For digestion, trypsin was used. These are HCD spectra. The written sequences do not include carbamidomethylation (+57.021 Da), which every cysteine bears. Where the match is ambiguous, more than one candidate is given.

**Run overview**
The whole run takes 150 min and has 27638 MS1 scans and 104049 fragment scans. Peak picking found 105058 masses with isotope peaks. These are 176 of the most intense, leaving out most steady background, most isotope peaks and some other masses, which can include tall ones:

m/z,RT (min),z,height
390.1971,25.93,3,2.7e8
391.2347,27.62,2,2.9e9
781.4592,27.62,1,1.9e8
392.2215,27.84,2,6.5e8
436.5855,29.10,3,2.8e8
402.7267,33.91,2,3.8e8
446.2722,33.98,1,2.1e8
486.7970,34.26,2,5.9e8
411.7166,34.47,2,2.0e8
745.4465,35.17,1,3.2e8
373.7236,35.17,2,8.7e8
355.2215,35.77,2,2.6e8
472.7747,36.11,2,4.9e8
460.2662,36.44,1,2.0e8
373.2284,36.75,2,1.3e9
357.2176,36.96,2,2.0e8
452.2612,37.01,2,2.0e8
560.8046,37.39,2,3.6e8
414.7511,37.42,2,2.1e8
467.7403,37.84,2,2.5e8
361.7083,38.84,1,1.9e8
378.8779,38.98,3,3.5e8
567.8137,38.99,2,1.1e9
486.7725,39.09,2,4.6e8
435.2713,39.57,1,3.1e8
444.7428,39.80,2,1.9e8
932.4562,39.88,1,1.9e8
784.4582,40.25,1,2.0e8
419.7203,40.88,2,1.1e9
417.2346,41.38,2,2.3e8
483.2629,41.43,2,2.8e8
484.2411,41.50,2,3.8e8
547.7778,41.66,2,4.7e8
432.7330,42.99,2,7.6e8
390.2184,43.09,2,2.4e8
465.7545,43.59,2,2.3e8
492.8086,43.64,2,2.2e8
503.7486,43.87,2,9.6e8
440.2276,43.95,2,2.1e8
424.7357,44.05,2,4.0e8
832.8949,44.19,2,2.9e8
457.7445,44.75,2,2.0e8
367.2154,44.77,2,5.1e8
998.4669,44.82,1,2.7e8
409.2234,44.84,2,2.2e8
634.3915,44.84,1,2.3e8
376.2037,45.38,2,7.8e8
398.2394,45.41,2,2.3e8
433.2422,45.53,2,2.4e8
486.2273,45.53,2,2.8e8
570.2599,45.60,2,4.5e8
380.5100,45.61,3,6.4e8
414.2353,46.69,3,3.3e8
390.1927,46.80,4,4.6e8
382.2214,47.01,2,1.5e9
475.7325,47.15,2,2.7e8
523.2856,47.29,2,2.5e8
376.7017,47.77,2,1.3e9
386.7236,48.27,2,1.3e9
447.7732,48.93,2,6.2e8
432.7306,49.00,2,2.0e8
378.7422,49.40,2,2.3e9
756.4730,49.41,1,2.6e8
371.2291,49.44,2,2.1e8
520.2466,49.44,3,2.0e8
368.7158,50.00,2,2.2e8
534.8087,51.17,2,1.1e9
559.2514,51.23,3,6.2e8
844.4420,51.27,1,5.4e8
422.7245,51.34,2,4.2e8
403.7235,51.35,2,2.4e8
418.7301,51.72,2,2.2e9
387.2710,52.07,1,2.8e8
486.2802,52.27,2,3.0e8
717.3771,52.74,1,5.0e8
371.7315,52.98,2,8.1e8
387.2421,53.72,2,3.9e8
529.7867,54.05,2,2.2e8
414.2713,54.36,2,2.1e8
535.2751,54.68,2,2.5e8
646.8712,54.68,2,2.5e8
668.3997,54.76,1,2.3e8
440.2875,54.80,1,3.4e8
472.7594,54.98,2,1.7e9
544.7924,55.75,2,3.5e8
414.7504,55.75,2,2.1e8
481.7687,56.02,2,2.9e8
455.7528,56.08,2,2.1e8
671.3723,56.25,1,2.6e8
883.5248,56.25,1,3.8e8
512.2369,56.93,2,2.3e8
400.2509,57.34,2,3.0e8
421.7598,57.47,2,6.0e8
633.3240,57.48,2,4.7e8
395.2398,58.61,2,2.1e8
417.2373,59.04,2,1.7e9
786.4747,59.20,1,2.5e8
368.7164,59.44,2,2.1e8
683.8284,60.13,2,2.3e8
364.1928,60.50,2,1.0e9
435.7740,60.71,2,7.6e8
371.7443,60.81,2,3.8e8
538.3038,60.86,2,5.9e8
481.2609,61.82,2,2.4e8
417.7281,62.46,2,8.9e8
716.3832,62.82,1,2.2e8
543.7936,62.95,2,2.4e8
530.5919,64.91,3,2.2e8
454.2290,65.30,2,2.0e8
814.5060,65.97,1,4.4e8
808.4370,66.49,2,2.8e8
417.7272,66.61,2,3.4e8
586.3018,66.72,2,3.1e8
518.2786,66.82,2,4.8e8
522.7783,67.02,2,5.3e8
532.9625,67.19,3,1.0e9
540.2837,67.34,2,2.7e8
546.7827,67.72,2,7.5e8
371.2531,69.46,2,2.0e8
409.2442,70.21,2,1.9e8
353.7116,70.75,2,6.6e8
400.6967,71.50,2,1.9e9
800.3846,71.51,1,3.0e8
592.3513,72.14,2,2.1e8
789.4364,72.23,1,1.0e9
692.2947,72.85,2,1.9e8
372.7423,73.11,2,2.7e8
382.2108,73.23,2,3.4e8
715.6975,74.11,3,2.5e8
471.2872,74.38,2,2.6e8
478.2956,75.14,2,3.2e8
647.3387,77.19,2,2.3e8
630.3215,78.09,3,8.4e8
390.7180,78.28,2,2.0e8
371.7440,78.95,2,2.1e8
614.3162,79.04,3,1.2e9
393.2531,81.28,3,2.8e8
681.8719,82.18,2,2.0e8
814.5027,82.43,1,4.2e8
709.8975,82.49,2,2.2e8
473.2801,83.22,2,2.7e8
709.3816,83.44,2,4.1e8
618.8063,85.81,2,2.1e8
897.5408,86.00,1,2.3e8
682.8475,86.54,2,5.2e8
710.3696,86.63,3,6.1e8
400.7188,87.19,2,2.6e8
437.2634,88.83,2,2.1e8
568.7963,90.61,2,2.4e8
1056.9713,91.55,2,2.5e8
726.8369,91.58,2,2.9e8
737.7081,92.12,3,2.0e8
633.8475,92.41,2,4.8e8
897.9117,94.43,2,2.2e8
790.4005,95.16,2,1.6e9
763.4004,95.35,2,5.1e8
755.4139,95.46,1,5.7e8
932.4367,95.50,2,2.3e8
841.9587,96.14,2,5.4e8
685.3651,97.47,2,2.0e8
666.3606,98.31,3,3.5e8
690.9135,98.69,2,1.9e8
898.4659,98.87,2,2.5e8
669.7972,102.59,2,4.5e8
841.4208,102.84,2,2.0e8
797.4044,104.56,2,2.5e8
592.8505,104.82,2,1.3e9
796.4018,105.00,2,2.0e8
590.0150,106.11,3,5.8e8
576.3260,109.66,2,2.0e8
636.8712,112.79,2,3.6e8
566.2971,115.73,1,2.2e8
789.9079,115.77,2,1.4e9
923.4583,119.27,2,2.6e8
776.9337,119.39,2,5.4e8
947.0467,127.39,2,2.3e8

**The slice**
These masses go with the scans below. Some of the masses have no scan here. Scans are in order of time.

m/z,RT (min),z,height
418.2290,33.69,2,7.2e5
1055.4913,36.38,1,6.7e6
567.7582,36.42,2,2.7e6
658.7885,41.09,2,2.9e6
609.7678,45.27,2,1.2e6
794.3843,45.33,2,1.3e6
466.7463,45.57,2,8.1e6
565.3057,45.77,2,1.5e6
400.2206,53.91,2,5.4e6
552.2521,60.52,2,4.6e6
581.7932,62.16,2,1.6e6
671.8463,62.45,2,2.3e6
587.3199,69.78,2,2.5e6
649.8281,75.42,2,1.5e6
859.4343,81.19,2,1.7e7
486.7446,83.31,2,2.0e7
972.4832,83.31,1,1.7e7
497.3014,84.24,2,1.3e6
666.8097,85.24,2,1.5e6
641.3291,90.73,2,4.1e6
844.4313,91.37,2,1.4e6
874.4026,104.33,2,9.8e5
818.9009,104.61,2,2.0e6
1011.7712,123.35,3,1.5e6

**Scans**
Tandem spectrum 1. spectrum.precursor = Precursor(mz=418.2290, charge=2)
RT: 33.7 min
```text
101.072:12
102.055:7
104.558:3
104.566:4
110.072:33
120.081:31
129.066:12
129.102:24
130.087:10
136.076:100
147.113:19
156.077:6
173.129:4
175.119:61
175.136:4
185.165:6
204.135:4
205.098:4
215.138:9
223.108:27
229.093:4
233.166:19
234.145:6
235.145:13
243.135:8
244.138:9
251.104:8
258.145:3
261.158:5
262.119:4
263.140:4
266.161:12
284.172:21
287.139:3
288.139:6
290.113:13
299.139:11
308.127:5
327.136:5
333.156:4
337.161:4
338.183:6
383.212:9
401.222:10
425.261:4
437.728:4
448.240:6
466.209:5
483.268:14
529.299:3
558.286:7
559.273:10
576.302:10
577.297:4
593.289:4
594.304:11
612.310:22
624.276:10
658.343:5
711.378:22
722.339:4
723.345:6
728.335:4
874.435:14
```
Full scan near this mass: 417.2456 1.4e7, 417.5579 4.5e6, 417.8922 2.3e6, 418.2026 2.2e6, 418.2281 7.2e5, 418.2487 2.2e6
Annotated peaks:
101.07,imm(Q)
110.07,imm(H)
129.10,y1-H2O+
130.09,y1-NH3+
147.11,y1+
266.16,b2+
284.17,y2+
483.27,y4+
Interpretation: KHSAQHK (0.55); or something else (0.45)

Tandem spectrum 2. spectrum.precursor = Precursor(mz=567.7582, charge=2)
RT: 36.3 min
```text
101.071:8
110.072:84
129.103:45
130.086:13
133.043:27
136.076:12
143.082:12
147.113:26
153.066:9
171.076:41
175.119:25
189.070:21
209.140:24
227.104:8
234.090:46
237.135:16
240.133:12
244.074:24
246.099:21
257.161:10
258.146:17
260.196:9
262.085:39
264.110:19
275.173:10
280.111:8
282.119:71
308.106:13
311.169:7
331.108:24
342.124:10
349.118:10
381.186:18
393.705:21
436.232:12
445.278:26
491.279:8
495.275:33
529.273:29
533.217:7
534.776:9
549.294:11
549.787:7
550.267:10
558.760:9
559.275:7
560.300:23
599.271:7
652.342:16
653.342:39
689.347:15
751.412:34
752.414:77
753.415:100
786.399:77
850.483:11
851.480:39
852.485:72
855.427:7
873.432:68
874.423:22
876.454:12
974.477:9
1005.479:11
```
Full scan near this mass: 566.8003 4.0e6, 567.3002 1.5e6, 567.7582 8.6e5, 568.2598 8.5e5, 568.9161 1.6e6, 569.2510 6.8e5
Annotated peaks:
101.07,imm(Q)
129.10,y1-H2O+
130.09,y1-NH3+
133.04,a1+
147.11,y1+
234.09,a2+
244.07,b2-H2O+
257.16,y2-H2O+
258.15,y2-NH3+
262.09,b2+
275.17,y2+
331.11,b3-H2O+
349.12,b3+
393.71,y7++
445.28,y4+
558.76,precursor-H2O++
560.30,y5+
689.35,y6+
786.40,y7+
855.43,y8-H2O+
873.43,y8+
974.48,y9+
Interpretation: CTSPEDGLQK (0.99)

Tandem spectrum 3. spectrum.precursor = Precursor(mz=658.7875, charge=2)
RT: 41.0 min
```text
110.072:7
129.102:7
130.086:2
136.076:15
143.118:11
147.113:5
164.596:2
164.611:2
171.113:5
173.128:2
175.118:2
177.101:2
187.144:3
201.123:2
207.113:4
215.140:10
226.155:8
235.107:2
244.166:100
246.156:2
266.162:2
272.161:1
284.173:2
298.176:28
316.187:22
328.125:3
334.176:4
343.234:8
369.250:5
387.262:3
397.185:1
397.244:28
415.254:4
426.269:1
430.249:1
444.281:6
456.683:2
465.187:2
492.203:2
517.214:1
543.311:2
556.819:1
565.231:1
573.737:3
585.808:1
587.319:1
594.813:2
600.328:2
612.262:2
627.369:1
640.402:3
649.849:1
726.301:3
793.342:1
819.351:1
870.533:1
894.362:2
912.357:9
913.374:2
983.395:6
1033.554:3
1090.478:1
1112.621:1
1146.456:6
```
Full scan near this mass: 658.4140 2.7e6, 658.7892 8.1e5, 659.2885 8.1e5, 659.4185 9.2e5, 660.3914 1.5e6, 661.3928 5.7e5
Annotated peaks:
110.07,imm(H)
136.08,imm(Y)
143.12,a2+
171.11,b2+
328.13,y3+
334.18,b3+
456.68,y8++
465.19,y4+
492.20,y9++
565.23,y10-NH3++
573.74,y10++
612.26,y5+
726.30,y6+
894.36,y8-H2O+
912.36,y8+
983.40,y9+
1146.46,y10+
Interpretation: AVYAGENFHHGD (0.99)

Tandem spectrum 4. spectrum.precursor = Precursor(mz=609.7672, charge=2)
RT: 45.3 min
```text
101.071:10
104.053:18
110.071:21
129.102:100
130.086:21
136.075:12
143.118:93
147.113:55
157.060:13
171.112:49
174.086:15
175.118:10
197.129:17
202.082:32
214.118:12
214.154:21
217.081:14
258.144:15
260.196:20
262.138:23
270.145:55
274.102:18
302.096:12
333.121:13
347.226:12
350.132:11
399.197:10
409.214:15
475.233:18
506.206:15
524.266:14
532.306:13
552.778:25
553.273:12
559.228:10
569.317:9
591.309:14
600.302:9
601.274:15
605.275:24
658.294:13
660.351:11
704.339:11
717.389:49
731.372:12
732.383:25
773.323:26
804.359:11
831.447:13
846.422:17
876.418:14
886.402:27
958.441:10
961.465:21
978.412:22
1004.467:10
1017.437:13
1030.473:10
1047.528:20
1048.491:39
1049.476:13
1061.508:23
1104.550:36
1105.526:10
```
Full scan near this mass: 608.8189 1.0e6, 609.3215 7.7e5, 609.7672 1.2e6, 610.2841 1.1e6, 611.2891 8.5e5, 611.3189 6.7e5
Annotated peaks:
104.05,imm(M)
110.07,imm(H)
129.10,y1-H2O+
130.09,y1-NH3+
147.11,y1+
174.09,a2+
202.08,b2+
262.14,y2+
333.12,b3+
399.20,y3+
559.23,y4+
658.29,y5+
773.32,y6+
886.40,y7+
1017.44,y8+
Interpretation: NSMLDVCHDK (0.99)

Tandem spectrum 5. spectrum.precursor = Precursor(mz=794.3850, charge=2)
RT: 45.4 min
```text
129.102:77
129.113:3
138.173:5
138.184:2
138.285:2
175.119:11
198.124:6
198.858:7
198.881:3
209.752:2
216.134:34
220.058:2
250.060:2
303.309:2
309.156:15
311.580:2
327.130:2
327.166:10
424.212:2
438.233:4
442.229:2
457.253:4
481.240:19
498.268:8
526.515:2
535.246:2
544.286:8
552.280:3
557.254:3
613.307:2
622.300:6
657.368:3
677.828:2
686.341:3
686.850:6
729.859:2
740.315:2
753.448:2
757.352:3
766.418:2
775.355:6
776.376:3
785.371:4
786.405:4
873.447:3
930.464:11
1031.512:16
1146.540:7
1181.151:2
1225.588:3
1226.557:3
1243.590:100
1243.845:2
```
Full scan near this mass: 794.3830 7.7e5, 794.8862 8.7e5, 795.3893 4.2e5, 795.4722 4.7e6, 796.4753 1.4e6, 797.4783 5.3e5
Annotated peaks:
129.11,imm(R)
175.12,y1+
198.12,internal SK-H2O
216.13,internal SK
327.17,b3-H2O+
442.23,b4+
457.25,y4+
544.29,y5+
557.25,b5+
622.30,y12++
657.37,y6+
677.83,y13-NH3++
686.34,y13++
729.86,y14++
785.37,precursor-H2O++
786.41,y7+
873.45,y8+
930.46,y9+
1031.51,y10+
1146.54,y11+
1225.59,y12-H2O+
1226.56,y12-NH3+
1243.59,y12+
Interpretation: (+42.01)-SSKPDTGSEISGPQR (0.99)

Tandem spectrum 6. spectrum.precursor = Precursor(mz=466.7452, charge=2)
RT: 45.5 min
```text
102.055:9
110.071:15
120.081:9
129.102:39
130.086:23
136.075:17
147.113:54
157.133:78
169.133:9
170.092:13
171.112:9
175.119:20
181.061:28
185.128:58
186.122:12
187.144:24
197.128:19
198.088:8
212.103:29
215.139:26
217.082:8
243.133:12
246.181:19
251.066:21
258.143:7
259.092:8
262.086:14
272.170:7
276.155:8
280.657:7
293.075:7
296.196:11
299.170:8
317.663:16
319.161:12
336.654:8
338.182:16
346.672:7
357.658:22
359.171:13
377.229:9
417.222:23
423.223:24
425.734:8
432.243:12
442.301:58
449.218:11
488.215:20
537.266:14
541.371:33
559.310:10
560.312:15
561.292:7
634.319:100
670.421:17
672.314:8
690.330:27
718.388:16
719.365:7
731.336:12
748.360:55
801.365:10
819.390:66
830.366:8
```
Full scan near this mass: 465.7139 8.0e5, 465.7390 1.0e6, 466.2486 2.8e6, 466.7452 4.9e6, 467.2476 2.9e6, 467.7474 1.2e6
Annotated peaks:
102.06,imm(E)
120.08,imm(F)
129.10,y1-H2O+
130.09,y1-NH3+
147.11,y1+
157.13,a2+
185.13,b2+
212.10,internal NP
258.14,y2-H2O+
276.16,y2+
299.17,b3+
317.66,y5++
359.17,internal PNF
423.22,y3+
488.22,internal PNFE
537.27,y4+
634.32,y5+
731.34,y6-NH3+
748.36,y6+
Interpretation: LANPNFEK (0.99)

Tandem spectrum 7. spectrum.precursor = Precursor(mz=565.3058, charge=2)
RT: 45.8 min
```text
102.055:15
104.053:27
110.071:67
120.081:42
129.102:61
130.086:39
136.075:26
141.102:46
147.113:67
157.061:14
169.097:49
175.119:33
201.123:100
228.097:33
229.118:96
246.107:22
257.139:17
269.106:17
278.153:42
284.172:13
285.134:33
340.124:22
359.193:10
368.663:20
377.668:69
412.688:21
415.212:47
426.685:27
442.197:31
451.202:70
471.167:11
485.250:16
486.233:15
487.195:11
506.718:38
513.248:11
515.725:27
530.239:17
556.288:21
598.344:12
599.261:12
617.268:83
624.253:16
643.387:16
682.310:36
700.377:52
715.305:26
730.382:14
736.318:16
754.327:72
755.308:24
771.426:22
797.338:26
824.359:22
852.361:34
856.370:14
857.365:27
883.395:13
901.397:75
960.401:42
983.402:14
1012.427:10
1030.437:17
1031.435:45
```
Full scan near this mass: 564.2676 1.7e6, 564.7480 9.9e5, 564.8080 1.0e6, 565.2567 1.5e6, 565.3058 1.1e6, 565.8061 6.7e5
Annotated peaks:
110.07,imm(H)
120.08,imm(F)
129.10,y1-H2O+
130.09,y1-NH3+
147.11,y1+
157.06,b2-H2O+
228.10,b3-H2O+
246.11,b3+
284.17,y2+
359.19,b4+
700.38,y6+
Interpretation: SSALAPATFHK (0.80); or something else (0.20)

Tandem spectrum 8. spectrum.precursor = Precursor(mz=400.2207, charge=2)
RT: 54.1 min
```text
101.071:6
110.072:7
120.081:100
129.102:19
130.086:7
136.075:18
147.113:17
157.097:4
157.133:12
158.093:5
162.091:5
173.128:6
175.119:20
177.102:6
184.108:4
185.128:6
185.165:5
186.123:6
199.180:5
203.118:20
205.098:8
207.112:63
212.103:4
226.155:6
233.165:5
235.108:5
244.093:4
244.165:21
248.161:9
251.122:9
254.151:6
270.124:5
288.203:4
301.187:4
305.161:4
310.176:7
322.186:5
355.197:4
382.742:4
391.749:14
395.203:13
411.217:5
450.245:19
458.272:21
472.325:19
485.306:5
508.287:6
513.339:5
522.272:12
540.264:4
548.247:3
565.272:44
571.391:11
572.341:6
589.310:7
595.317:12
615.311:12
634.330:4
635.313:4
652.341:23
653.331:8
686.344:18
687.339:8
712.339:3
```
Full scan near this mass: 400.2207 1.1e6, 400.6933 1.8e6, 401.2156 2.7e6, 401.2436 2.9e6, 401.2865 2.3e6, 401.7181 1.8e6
Annotated peaks:
120.08,imm(F)
129.10,y1-H2O+
130.09,y1-NH3+
136.08,imm(Y)
147.11,y1+
157.13,a2+
185.13,b2+
248.16,y2+
411.22,y3+
615.31,y5+
635.31,b6-H2O+
653.33,b6+
686.34,y6+
Interpretation: IAGFYTK (0.65); or something else (0.35)

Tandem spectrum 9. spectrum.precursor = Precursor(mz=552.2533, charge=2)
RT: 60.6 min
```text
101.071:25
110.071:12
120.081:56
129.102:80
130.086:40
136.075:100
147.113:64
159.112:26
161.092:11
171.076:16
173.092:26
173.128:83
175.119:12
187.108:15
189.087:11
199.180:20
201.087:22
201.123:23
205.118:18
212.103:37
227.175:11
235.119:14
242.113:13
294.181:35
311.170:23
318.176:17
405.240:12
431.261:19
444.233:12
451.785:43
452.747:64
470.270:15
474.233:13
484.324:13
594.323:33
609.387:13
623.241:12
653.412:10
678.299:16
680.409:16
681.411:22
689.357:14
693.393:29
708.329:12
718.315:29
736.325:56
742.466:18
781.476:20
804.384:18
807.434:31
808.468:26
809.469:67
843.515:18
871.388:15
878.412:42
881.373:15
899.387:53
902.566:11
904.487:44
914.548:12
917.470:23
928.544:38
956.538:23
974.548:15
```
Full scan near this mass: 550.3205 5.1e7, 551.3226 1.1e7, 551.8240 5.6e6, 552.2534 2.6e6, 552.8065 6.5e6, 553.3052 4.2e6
Annotated peaks:
110.07,imm(H)
136.08,imm(Y)
187.11,y2-H2O+
205.12,y2+
235.12,b2+
623.24,b6+
708.33,a7+
718.32,b7-H2O+
736.33,b7+
871.39,a8+
881.37,b8-H2O+
899.39,b8+
Interpretation: HPDADSLYVS (0.70); or something else (0.30)

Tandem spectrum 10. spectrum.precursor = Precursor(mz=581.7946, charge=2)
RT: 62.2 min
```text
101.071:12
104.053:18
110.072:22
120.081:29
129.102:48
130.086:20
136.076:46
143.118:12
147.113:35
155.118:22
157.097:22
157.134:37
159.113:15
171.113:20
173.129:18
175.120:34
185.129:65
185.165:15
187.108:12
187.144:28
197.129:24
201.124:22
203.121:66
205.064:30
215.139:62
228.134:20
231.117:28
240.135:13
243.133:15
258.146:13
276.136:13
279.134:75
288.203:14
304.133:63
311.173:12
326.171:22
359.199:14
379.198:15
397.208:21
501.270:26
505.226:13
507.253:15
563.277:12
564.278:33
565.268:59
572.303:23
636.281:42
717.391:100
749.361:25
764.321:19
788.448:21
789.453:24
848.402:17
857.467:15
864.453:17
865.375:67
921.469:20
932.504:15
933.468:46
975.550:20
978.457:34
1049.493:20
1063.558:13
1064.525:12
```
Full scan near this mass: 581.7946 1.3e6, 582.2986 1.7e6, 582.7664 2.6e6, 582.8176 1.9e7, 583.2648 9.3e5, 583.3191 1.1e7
Annotated peaks:
101.07,imm(Q)
104.05,imm(M)
129.10,y1-H2O+
130.09,y1-NH3+
147.11,y1+
157.13,a2+
185.13,b2+
505.23,y4+
764.32,y6+
865.38,y7+
978.46,y8+
1049.49,y9+
Interpretation: LALTQMDQDK (0.99)

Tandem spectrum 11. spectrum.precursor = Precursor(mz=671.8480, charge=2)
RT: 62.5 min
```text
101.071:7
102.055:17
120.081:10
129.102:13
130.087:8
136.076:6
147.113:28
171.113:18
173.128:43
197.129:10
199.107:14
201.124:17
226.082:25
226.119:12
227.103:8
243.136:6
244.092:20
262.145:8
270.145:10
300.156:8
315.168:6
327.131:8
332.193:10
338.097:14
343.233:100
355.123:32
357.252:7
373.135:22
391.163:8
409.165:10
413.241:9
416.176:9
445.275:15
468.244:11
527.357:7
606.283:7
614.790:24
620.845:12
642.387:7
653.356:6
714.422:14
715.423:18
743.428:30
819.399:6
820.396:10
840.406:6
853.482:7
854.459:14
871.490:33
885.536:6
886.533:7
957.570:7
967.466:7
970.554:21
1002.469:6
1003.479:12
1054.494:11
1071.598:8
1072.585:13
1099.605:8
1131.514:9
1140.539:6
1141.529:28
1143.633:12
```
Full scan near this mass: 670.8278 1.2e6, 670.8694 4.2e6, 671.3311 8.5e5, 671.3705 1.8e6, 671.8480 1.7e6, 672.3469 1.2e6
Annotated peaks:
101.07,imm(Q)
102.06,a1+
129.10,y1-H2O+
130.09,y1-NH3+
147.11,y1+
197.13,internal PV
226.08,b2-H2O+
244.09,b2+
300.16,internal DAI
343.23,y3+
355.12,b3-H2O+
373.14,b3+
416.18,internal QTDA
527.36,y5+
642.39,y6+
743.43,y7+
853.48,y8-H2O+
854.46,y8-NH3+
871.49,y8+
970.55,y9+
1099.61,y10+
Interpretation: ENEVQTDAIPVK (0.99)

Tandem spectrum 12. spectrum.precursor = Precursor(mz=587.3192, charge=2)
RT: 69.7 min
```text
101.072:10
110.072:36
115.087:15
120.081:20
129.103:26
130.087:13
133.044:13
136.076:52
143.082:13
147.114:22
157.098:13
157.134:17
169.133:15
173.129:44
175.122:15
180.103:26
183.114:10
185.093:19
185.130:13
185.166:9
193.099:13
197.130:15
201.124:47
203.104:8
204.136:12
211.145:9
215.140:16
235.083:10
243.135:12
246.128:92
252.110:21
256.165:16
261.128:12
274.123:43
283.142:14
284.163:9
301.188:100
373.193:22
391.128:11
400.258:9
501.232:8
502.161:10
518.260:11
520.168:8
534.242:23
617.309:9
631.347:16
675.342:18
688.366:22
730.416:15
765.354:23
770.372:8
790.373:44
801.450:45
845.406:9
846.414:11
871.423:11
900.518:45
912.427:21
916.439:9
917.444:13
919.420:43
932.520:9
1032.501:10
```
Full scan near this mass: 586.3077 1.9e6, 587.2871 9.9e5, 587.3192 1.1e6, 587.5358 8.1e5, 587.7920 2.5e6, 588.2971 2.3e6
Annotated peaks:
101.07,imm(Q)
129.10,y1-H2O+
130.09,y1-NH3+
133.04,a1+
147.11,y1+
246.13,a2+
274.12,b2+
373.19,b3+
501.23,y4-NH3+
518.26,y4+
631.35,y5+
730.42,y6+
801.45,y7+
900.52,y8+
Interpretation: CLVAVIQQDK (0.99)

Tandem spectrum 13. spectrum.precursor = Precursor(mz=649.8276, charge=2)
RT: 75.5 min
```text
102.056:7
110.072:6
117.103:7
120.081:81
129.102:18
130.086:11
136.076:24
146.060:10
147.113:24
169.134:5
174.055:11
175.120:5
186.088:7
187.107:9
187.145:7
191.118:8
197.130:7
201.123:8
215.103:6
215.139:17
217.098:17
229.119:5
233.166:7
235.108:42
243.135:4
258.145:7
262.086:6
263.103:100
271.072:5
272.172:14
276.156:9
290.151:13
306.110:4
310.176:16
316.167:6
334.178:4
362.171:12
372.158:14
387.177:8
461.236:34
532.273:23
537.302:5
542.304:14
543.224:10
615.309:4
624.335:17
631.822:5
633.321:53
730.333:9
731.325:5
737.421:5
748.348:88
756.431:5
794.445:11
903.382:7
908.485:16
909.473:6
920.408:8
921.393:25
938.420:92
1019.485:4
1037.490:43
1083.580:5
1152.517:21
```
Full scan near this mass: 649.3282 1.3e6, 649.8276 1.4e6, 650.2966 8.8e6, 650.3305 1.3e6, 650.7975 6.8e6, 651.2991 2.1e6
Annotated peaks:
102.06,a1+
129.10,y1-H2O+
130.09,y1-NH3+
136.08,imm(Y)
147.11,y1+
215.14,a2+
243.14,b2+
258.15,internal GLS
310.18,y2+
362.17,a3+
372.16,b3-H2O+
537.30,y4+
543.22,b5-H2O+
624.34,y5+
737.42,y6+
794.45,y7+
908.49,y8+
Interpretation: ELM(+15.99)NGLSNLYK via the M+1 peak (0.99)

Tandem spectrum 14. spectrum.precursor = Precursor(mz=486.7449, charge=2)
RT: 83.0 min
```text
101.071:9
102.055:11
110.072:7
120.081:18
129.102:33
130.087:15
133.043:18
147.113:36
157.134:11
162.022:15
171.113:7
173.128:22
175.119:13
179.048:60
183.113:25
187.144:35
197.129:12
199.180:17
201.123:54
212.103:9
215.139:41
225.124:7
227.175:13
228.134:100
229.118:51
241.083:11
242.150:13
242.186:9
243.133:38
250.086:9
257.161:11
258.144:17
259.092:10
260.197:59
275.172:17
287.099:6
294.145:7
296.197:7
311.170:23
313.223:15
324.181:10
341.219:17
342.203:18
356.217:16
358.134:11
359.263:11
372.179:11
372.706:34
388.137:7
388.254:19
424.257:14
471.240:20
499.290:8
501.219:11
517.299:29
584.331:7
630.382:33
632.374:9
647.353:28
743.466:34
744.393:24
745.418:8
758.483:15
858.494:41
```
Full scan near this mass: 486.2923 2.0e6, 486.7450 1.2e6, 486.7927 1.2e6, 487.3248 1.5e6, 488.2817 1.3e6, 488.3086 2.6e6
Annotated peaks:
133.04,imm(C(cam))
179.05,y1+
212.10,b2+
250.09,y2+
294.15,b3-NH3+
311.17,b3+
424.26,b4+
Interpretation: NPVILADAC (0.70); or something else (0.30)

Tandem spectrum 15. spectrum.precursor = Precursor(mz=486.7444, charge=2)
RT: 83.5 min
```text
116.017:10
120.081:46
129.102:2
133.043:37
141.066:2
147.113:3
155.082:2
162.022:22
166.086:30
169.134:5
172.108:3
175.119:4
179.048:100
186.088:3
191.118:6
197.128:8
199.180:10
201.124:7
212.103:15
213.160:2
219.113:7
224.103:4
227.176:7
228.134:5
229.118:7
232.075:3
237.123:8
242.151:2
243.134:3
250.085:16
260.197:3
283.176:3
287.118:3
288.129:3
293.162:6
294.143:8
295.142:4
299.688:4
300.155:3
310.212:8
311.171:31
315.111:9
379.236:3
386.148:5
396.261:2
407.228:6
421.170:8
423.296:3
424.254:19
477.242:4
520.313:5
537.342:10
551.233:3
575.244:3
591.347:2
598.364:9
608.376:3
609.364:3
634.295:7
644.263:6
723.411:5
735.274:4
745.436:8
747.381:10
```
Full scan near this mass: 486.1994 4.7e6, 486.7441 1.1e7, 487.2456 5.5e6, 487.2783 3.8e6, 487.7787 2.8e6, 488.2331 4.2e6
Annotated peaks:
133.04,imm(C(cam))
179.05,y1+
212.10,b2+
232.08,y2-H2O+
250.09,y2+
283.18,a3+
293.16,b3-H2O+
294.14,b3-NH3+
300.16,internal LAD
310.21,internal PVI
311.17,b3+
396.26,a4+
407.23,b4-NH3+
423.30,internal PVIL
424.25,b4+
520.31,b5-NH3+
537.34,b5+
591.35,b6-NH3+
608.38,b6+
609.36,internal PVILAD
Interpretation: NPVILADAC (0.99)

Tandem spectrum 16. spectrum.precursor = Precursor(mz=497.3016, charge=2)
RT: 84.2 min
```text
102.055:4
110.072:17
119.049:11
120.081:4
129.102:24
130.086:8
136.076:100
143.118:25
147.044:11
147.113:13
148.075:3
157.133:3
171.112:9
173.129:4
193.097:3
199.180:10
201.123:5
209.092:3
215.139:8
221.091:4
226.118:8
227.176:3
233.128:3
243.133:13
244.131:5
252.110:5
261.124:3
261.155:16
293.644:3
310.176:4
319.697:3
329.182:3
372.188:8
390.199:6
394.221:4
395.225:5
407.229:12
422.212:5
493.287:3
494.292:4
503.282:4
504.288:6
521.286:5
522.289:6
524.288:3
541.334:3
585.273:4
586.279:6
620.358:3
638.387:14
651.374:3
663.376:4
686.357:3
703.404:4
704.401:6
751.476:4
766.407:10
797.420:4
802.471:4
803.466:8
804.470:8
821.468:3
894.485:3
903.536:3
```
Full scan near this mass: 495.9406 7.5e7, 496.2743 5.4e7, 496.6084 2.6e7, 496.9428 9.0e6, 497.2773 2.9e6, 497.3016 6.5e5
Annotated peaks:
102.06,imm(E)
129.10,y1-H2O+
130.09,y1-NH3+
147.11,y1+
215.14,a2+
243.13,b2+
319.70,y6++
541.33,y5+
638.39,y6+
751.48,y7+
Interpretation: IELPPLSPK (0.90)

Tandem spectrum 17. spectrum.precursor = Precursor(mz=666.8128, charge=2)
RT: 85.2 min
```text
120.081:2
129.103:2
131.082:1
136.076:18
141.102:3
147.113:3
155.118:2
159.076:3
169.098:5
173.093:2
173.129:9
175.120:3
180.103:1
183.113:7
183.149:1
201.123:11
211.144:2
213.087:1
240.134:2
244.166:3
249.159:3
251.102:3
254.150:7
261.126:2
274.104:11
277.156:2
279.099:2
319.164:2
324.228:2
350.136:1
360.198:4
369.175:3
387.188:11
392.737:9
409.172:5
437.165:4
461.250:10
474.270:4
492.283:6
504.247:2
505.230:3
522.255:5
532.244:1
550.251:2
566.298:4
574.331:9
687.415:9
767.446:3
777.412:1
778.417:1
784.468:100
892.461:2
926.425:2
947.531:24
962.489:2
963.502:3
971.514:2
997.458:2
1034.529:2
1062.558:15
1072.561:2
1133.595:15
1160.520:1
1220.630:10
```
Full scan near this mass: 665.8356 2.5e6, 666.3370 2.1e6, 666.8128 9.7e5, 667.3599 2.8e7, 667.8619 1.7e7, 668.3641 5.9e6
Annotated peaks:
120.08,imm(F)
129.10,y1-H2O+
136.08,imm(Y)
147.11,y1+
173.09,b2+
244.17,y2+
926.43,y8+
997.46,y9+
1160.52,y10+
Interpretation: ATYADSFEGFPK (0.55); or something else (0.45)

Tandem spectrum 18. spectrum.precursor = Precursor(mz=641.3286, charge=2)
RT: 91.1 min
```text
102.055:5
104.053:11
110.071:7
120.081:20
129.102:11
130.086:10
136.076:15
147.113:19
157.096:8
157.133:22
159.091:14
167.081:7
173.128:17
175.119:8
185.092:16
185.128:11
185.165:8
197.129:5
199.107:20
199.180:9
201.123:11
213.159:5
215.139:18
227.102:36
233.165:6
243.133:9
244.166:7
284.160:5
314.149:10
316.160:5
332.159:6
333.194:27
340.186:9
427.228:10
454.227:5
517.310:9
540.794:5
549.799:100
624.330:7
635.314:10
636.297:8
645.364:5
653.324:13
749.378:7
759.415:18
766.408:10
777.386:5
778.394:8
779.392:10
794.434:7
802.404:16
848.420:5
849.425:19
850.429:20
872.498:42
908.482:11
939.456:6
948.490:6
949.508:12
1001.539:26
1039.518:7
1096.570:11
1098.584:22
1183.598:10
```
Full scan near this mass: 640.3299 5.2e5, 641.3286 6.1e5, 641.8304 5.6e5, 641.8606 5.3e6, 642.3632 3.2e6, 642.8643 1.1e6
Annotated peaks:
102.06,a1+
104.05,imm(M)
129.10,y1-H2O+
130.09,y1-NH3+
136.08,imm(Y)
147.11,y1+
215.14,a2+
243.13,b2+
624.33,y5+
794.43,y7+
908.48,y8+
1039.52,y9+
Interpretation: ELMNGLSNLYK (0.90)

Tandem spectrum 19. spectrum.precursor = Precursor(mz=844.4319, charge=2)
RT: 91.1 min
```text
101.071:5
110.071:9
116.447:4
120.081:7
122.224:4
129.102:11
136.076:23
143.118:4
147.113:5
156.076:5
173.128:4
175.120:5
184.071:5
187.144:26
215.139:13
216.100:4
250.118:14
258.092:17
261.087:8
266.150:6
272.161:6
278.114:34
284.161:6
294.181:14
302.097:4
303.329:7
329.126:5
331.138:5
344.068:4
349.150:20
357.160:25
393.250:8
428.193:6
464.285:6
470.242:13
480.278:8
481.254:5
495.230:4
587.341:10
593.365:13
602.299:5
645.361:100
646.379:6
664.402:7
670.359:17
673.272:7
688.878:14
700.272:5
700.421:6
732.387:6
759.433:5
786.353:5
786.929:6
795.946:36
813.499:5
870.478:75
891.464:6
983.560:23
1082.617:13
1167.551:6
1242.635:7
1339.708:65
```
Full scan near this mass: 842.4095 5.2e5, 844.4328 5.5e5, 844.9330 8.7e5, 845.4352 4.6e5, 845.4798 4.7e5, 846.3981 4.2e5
Annotated peaks:
101.07,imm(Q)
136.08,imm(Y)
175.12,y1+
250.12,a2+
258.09,internal PC
261.09,b2-NH3+
278.11,b2+
329.13,internal APC
331.14,b3-H2O+
349.15,b3+
357.16,internal PCV
428.19,b4-H2O+
470.24,internal PCVL
645.36,y6+
670.36,y12++
870.48,y8+
983.56,y9+
1082.62,y10+
1339.71,y12+
Interpretation: NYAPCVLPQLQAASR (0.99)

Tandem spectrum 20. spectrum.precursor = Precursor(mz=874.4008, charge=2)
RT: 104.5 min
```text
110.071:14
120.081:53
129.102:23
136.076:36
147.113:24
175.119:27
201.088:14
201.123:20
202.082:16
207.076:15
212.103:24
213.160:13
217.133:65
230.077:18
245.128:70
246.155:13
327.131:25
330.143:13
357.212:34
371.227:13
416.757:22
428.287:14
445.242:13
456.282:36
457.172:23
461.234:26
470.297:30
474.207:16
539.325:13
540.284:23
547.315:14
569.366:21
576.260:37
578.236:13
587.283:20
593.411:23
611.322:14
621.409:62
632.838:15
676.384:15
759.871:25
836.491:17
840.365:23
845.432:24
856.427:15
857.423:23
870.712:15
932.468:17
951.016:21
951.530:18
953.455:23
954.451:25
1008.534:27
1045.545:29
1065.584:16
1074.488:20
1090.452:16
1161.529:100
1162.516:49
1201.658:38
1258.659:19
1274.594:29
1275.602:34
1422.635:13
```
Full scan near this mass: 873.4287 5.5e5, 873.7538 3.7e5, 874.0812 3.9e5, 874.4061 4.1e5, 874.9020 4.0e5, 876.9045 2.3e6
Annotated peaks:
120.08,imm(F)
129.10,y1-H2O+
136.08,imm(Y)
147.11,y1+
202.08,a2+
230.08,b2+
327.13,b3+
445.24,internal PFIS
457.17,b4-NH3+
474.21,b4+
540.28,y4+
587.28,b5+
611.32,y5+
759.87,y13++
845.43,y7+
1074.49,y9+
1161.53,y10+
1274.59,y11+
1275.60,y11+ iso1
Interpretation: NDPFISNDYAAYMVK (0.99)

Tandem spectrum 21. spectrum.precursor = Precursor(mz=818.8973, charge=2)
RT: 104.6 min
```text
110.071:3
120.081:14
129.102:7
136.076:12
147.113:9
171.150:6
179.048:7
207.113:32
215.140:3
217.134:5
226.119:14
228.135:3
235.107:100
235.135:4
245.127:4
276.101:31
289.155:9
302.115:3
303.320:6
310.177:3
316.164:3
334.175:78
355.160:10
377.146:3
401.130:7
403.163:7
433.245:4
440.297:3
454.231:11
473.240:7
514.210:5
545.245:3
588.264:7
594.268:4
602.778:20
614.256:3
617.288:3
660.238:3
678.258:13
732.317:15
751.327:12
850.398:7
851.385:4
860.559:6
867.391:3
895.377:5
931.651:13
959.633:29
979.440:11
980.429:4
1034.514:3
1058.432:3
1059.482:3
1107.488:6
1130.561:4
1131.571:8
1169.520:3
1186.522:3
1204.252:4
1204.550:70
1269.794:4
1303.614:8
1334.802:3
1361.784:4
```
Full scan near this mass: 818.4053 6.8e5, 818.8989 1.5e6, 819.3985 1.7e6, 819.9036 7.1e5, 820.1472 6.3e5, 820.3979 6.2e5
Annotated peaks:
120.08,imm(F)
129.10,y1-H2O+
136.08,imm(Y)
147.11,y1+
207.11,a2+
226.12,internal PQ
235.11,b2+
310.18,y2+
316.16,b3-H2O+
334.18,b3+
355.16,internal PQE
433.25,b4+
454.23,internal VPQE
473.24,y3+
545.25,y8-H2O++
588.26,y4+
594.27,y9-NH3++
602.78,y9++
617.29,internal PQEVY
732.32,internal PQEVYD
751.33,y5+
850.40,y6+
979.44,y7+
1107.49,y8+
1204.55,y9+
1303.61,y10+
Interpretation: SFVVPQEVYDYYK (0.99)

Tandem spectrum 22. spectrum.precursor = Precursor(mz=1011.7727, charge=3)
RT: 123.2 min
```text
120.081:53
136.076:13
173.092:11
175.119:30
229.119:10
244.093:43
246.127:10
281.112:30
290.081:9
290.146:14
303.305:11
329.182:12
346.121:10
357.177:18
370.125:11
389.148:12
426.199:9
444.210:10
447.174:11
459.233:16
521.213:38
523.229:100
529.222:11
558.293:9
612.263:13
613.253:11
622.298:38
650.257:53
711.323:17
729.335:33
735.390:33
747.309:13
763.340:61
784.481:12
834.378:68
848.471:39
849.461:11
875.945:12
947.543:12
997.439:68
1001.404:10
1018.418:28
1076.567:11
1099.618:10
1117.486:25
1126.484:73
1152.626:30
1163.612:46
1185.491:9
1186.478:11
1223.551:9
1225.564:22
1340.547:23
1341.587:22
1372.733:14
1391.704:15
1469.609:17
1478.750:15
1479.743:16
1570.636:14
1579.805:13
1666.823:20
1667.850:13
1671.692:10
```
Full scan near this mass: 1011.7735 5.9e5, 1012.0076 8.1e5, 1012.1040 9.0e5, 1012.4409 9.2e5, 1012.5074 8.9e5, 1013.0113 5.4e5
Annotated peaks:
136.08,imm(Y)
173.09,internal AT
175.12,y1+
229.12,internal EV
244.09,internal EN
290.08,internal CE
290.15,y2+
389.15,internal VCE
444.21,internal ENTV
447.17,internal TTED
521.21,y4+
529.22,b5+
612.26,b6-H2O+
613.25,b6-NH3+
650.26,y5+
711.32,b7-H2O+
729.34,b7+
763.34,y6+
834.38,y7+
997.44,y8+
1001.40,b9-NH3+
1018.42,b9+
1117.49,b10+
1126.48,y9+
1225.56,y10+
1469.61,y12+
1671.69,y14+
Interpretation: PSTENTVCEVSSATTEDVEYAIECADR (0.99)

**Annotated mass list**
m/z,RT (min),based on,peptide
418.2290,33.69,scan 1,KHSAQHK (uncertain)
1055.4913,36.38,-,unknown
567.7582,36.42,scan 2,CTSPEDGLQK
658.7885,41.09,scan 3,AVYAGENFHHGD
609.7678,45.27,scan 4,NSMLDVCHDK
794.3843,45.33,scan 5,(+42.01)-SSKPDTGSEISGPQR
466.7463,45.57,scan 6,LANPNFEK
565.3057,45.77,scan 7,SSALAPATFHK (uncertain)
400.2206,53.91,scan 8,IAGFYTK (uncertain)
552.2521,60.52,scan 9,HPDADSLYVS (uncertain)
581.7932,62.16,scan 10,LALTQMDQDK
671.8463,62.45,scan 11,ENEVQTDAIPVK
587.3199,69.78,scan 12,CLVAVIQQDK
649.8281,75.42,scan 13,ELM(+15.99)NGLSNLYK via the M+1 peak
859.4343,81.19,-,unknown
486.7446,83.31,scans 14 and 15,NPVILADAC
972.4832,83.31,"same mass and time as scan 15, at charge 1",NPVILADAC
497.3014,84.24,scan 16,IELPPLSPK
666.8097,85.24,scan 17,ATYADSFEGFPK (uncertain)
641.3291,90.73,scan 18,ELMNGLSNLYK
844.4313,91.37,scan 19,NYAPCVLPQLQAASR
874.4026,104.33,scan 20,NDPFISNDYAAYMVK
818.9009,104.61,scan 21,SFVVPQEVYDYYK
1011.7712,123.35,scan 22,PSTENTVCEVSSATTEDVEYAIECADR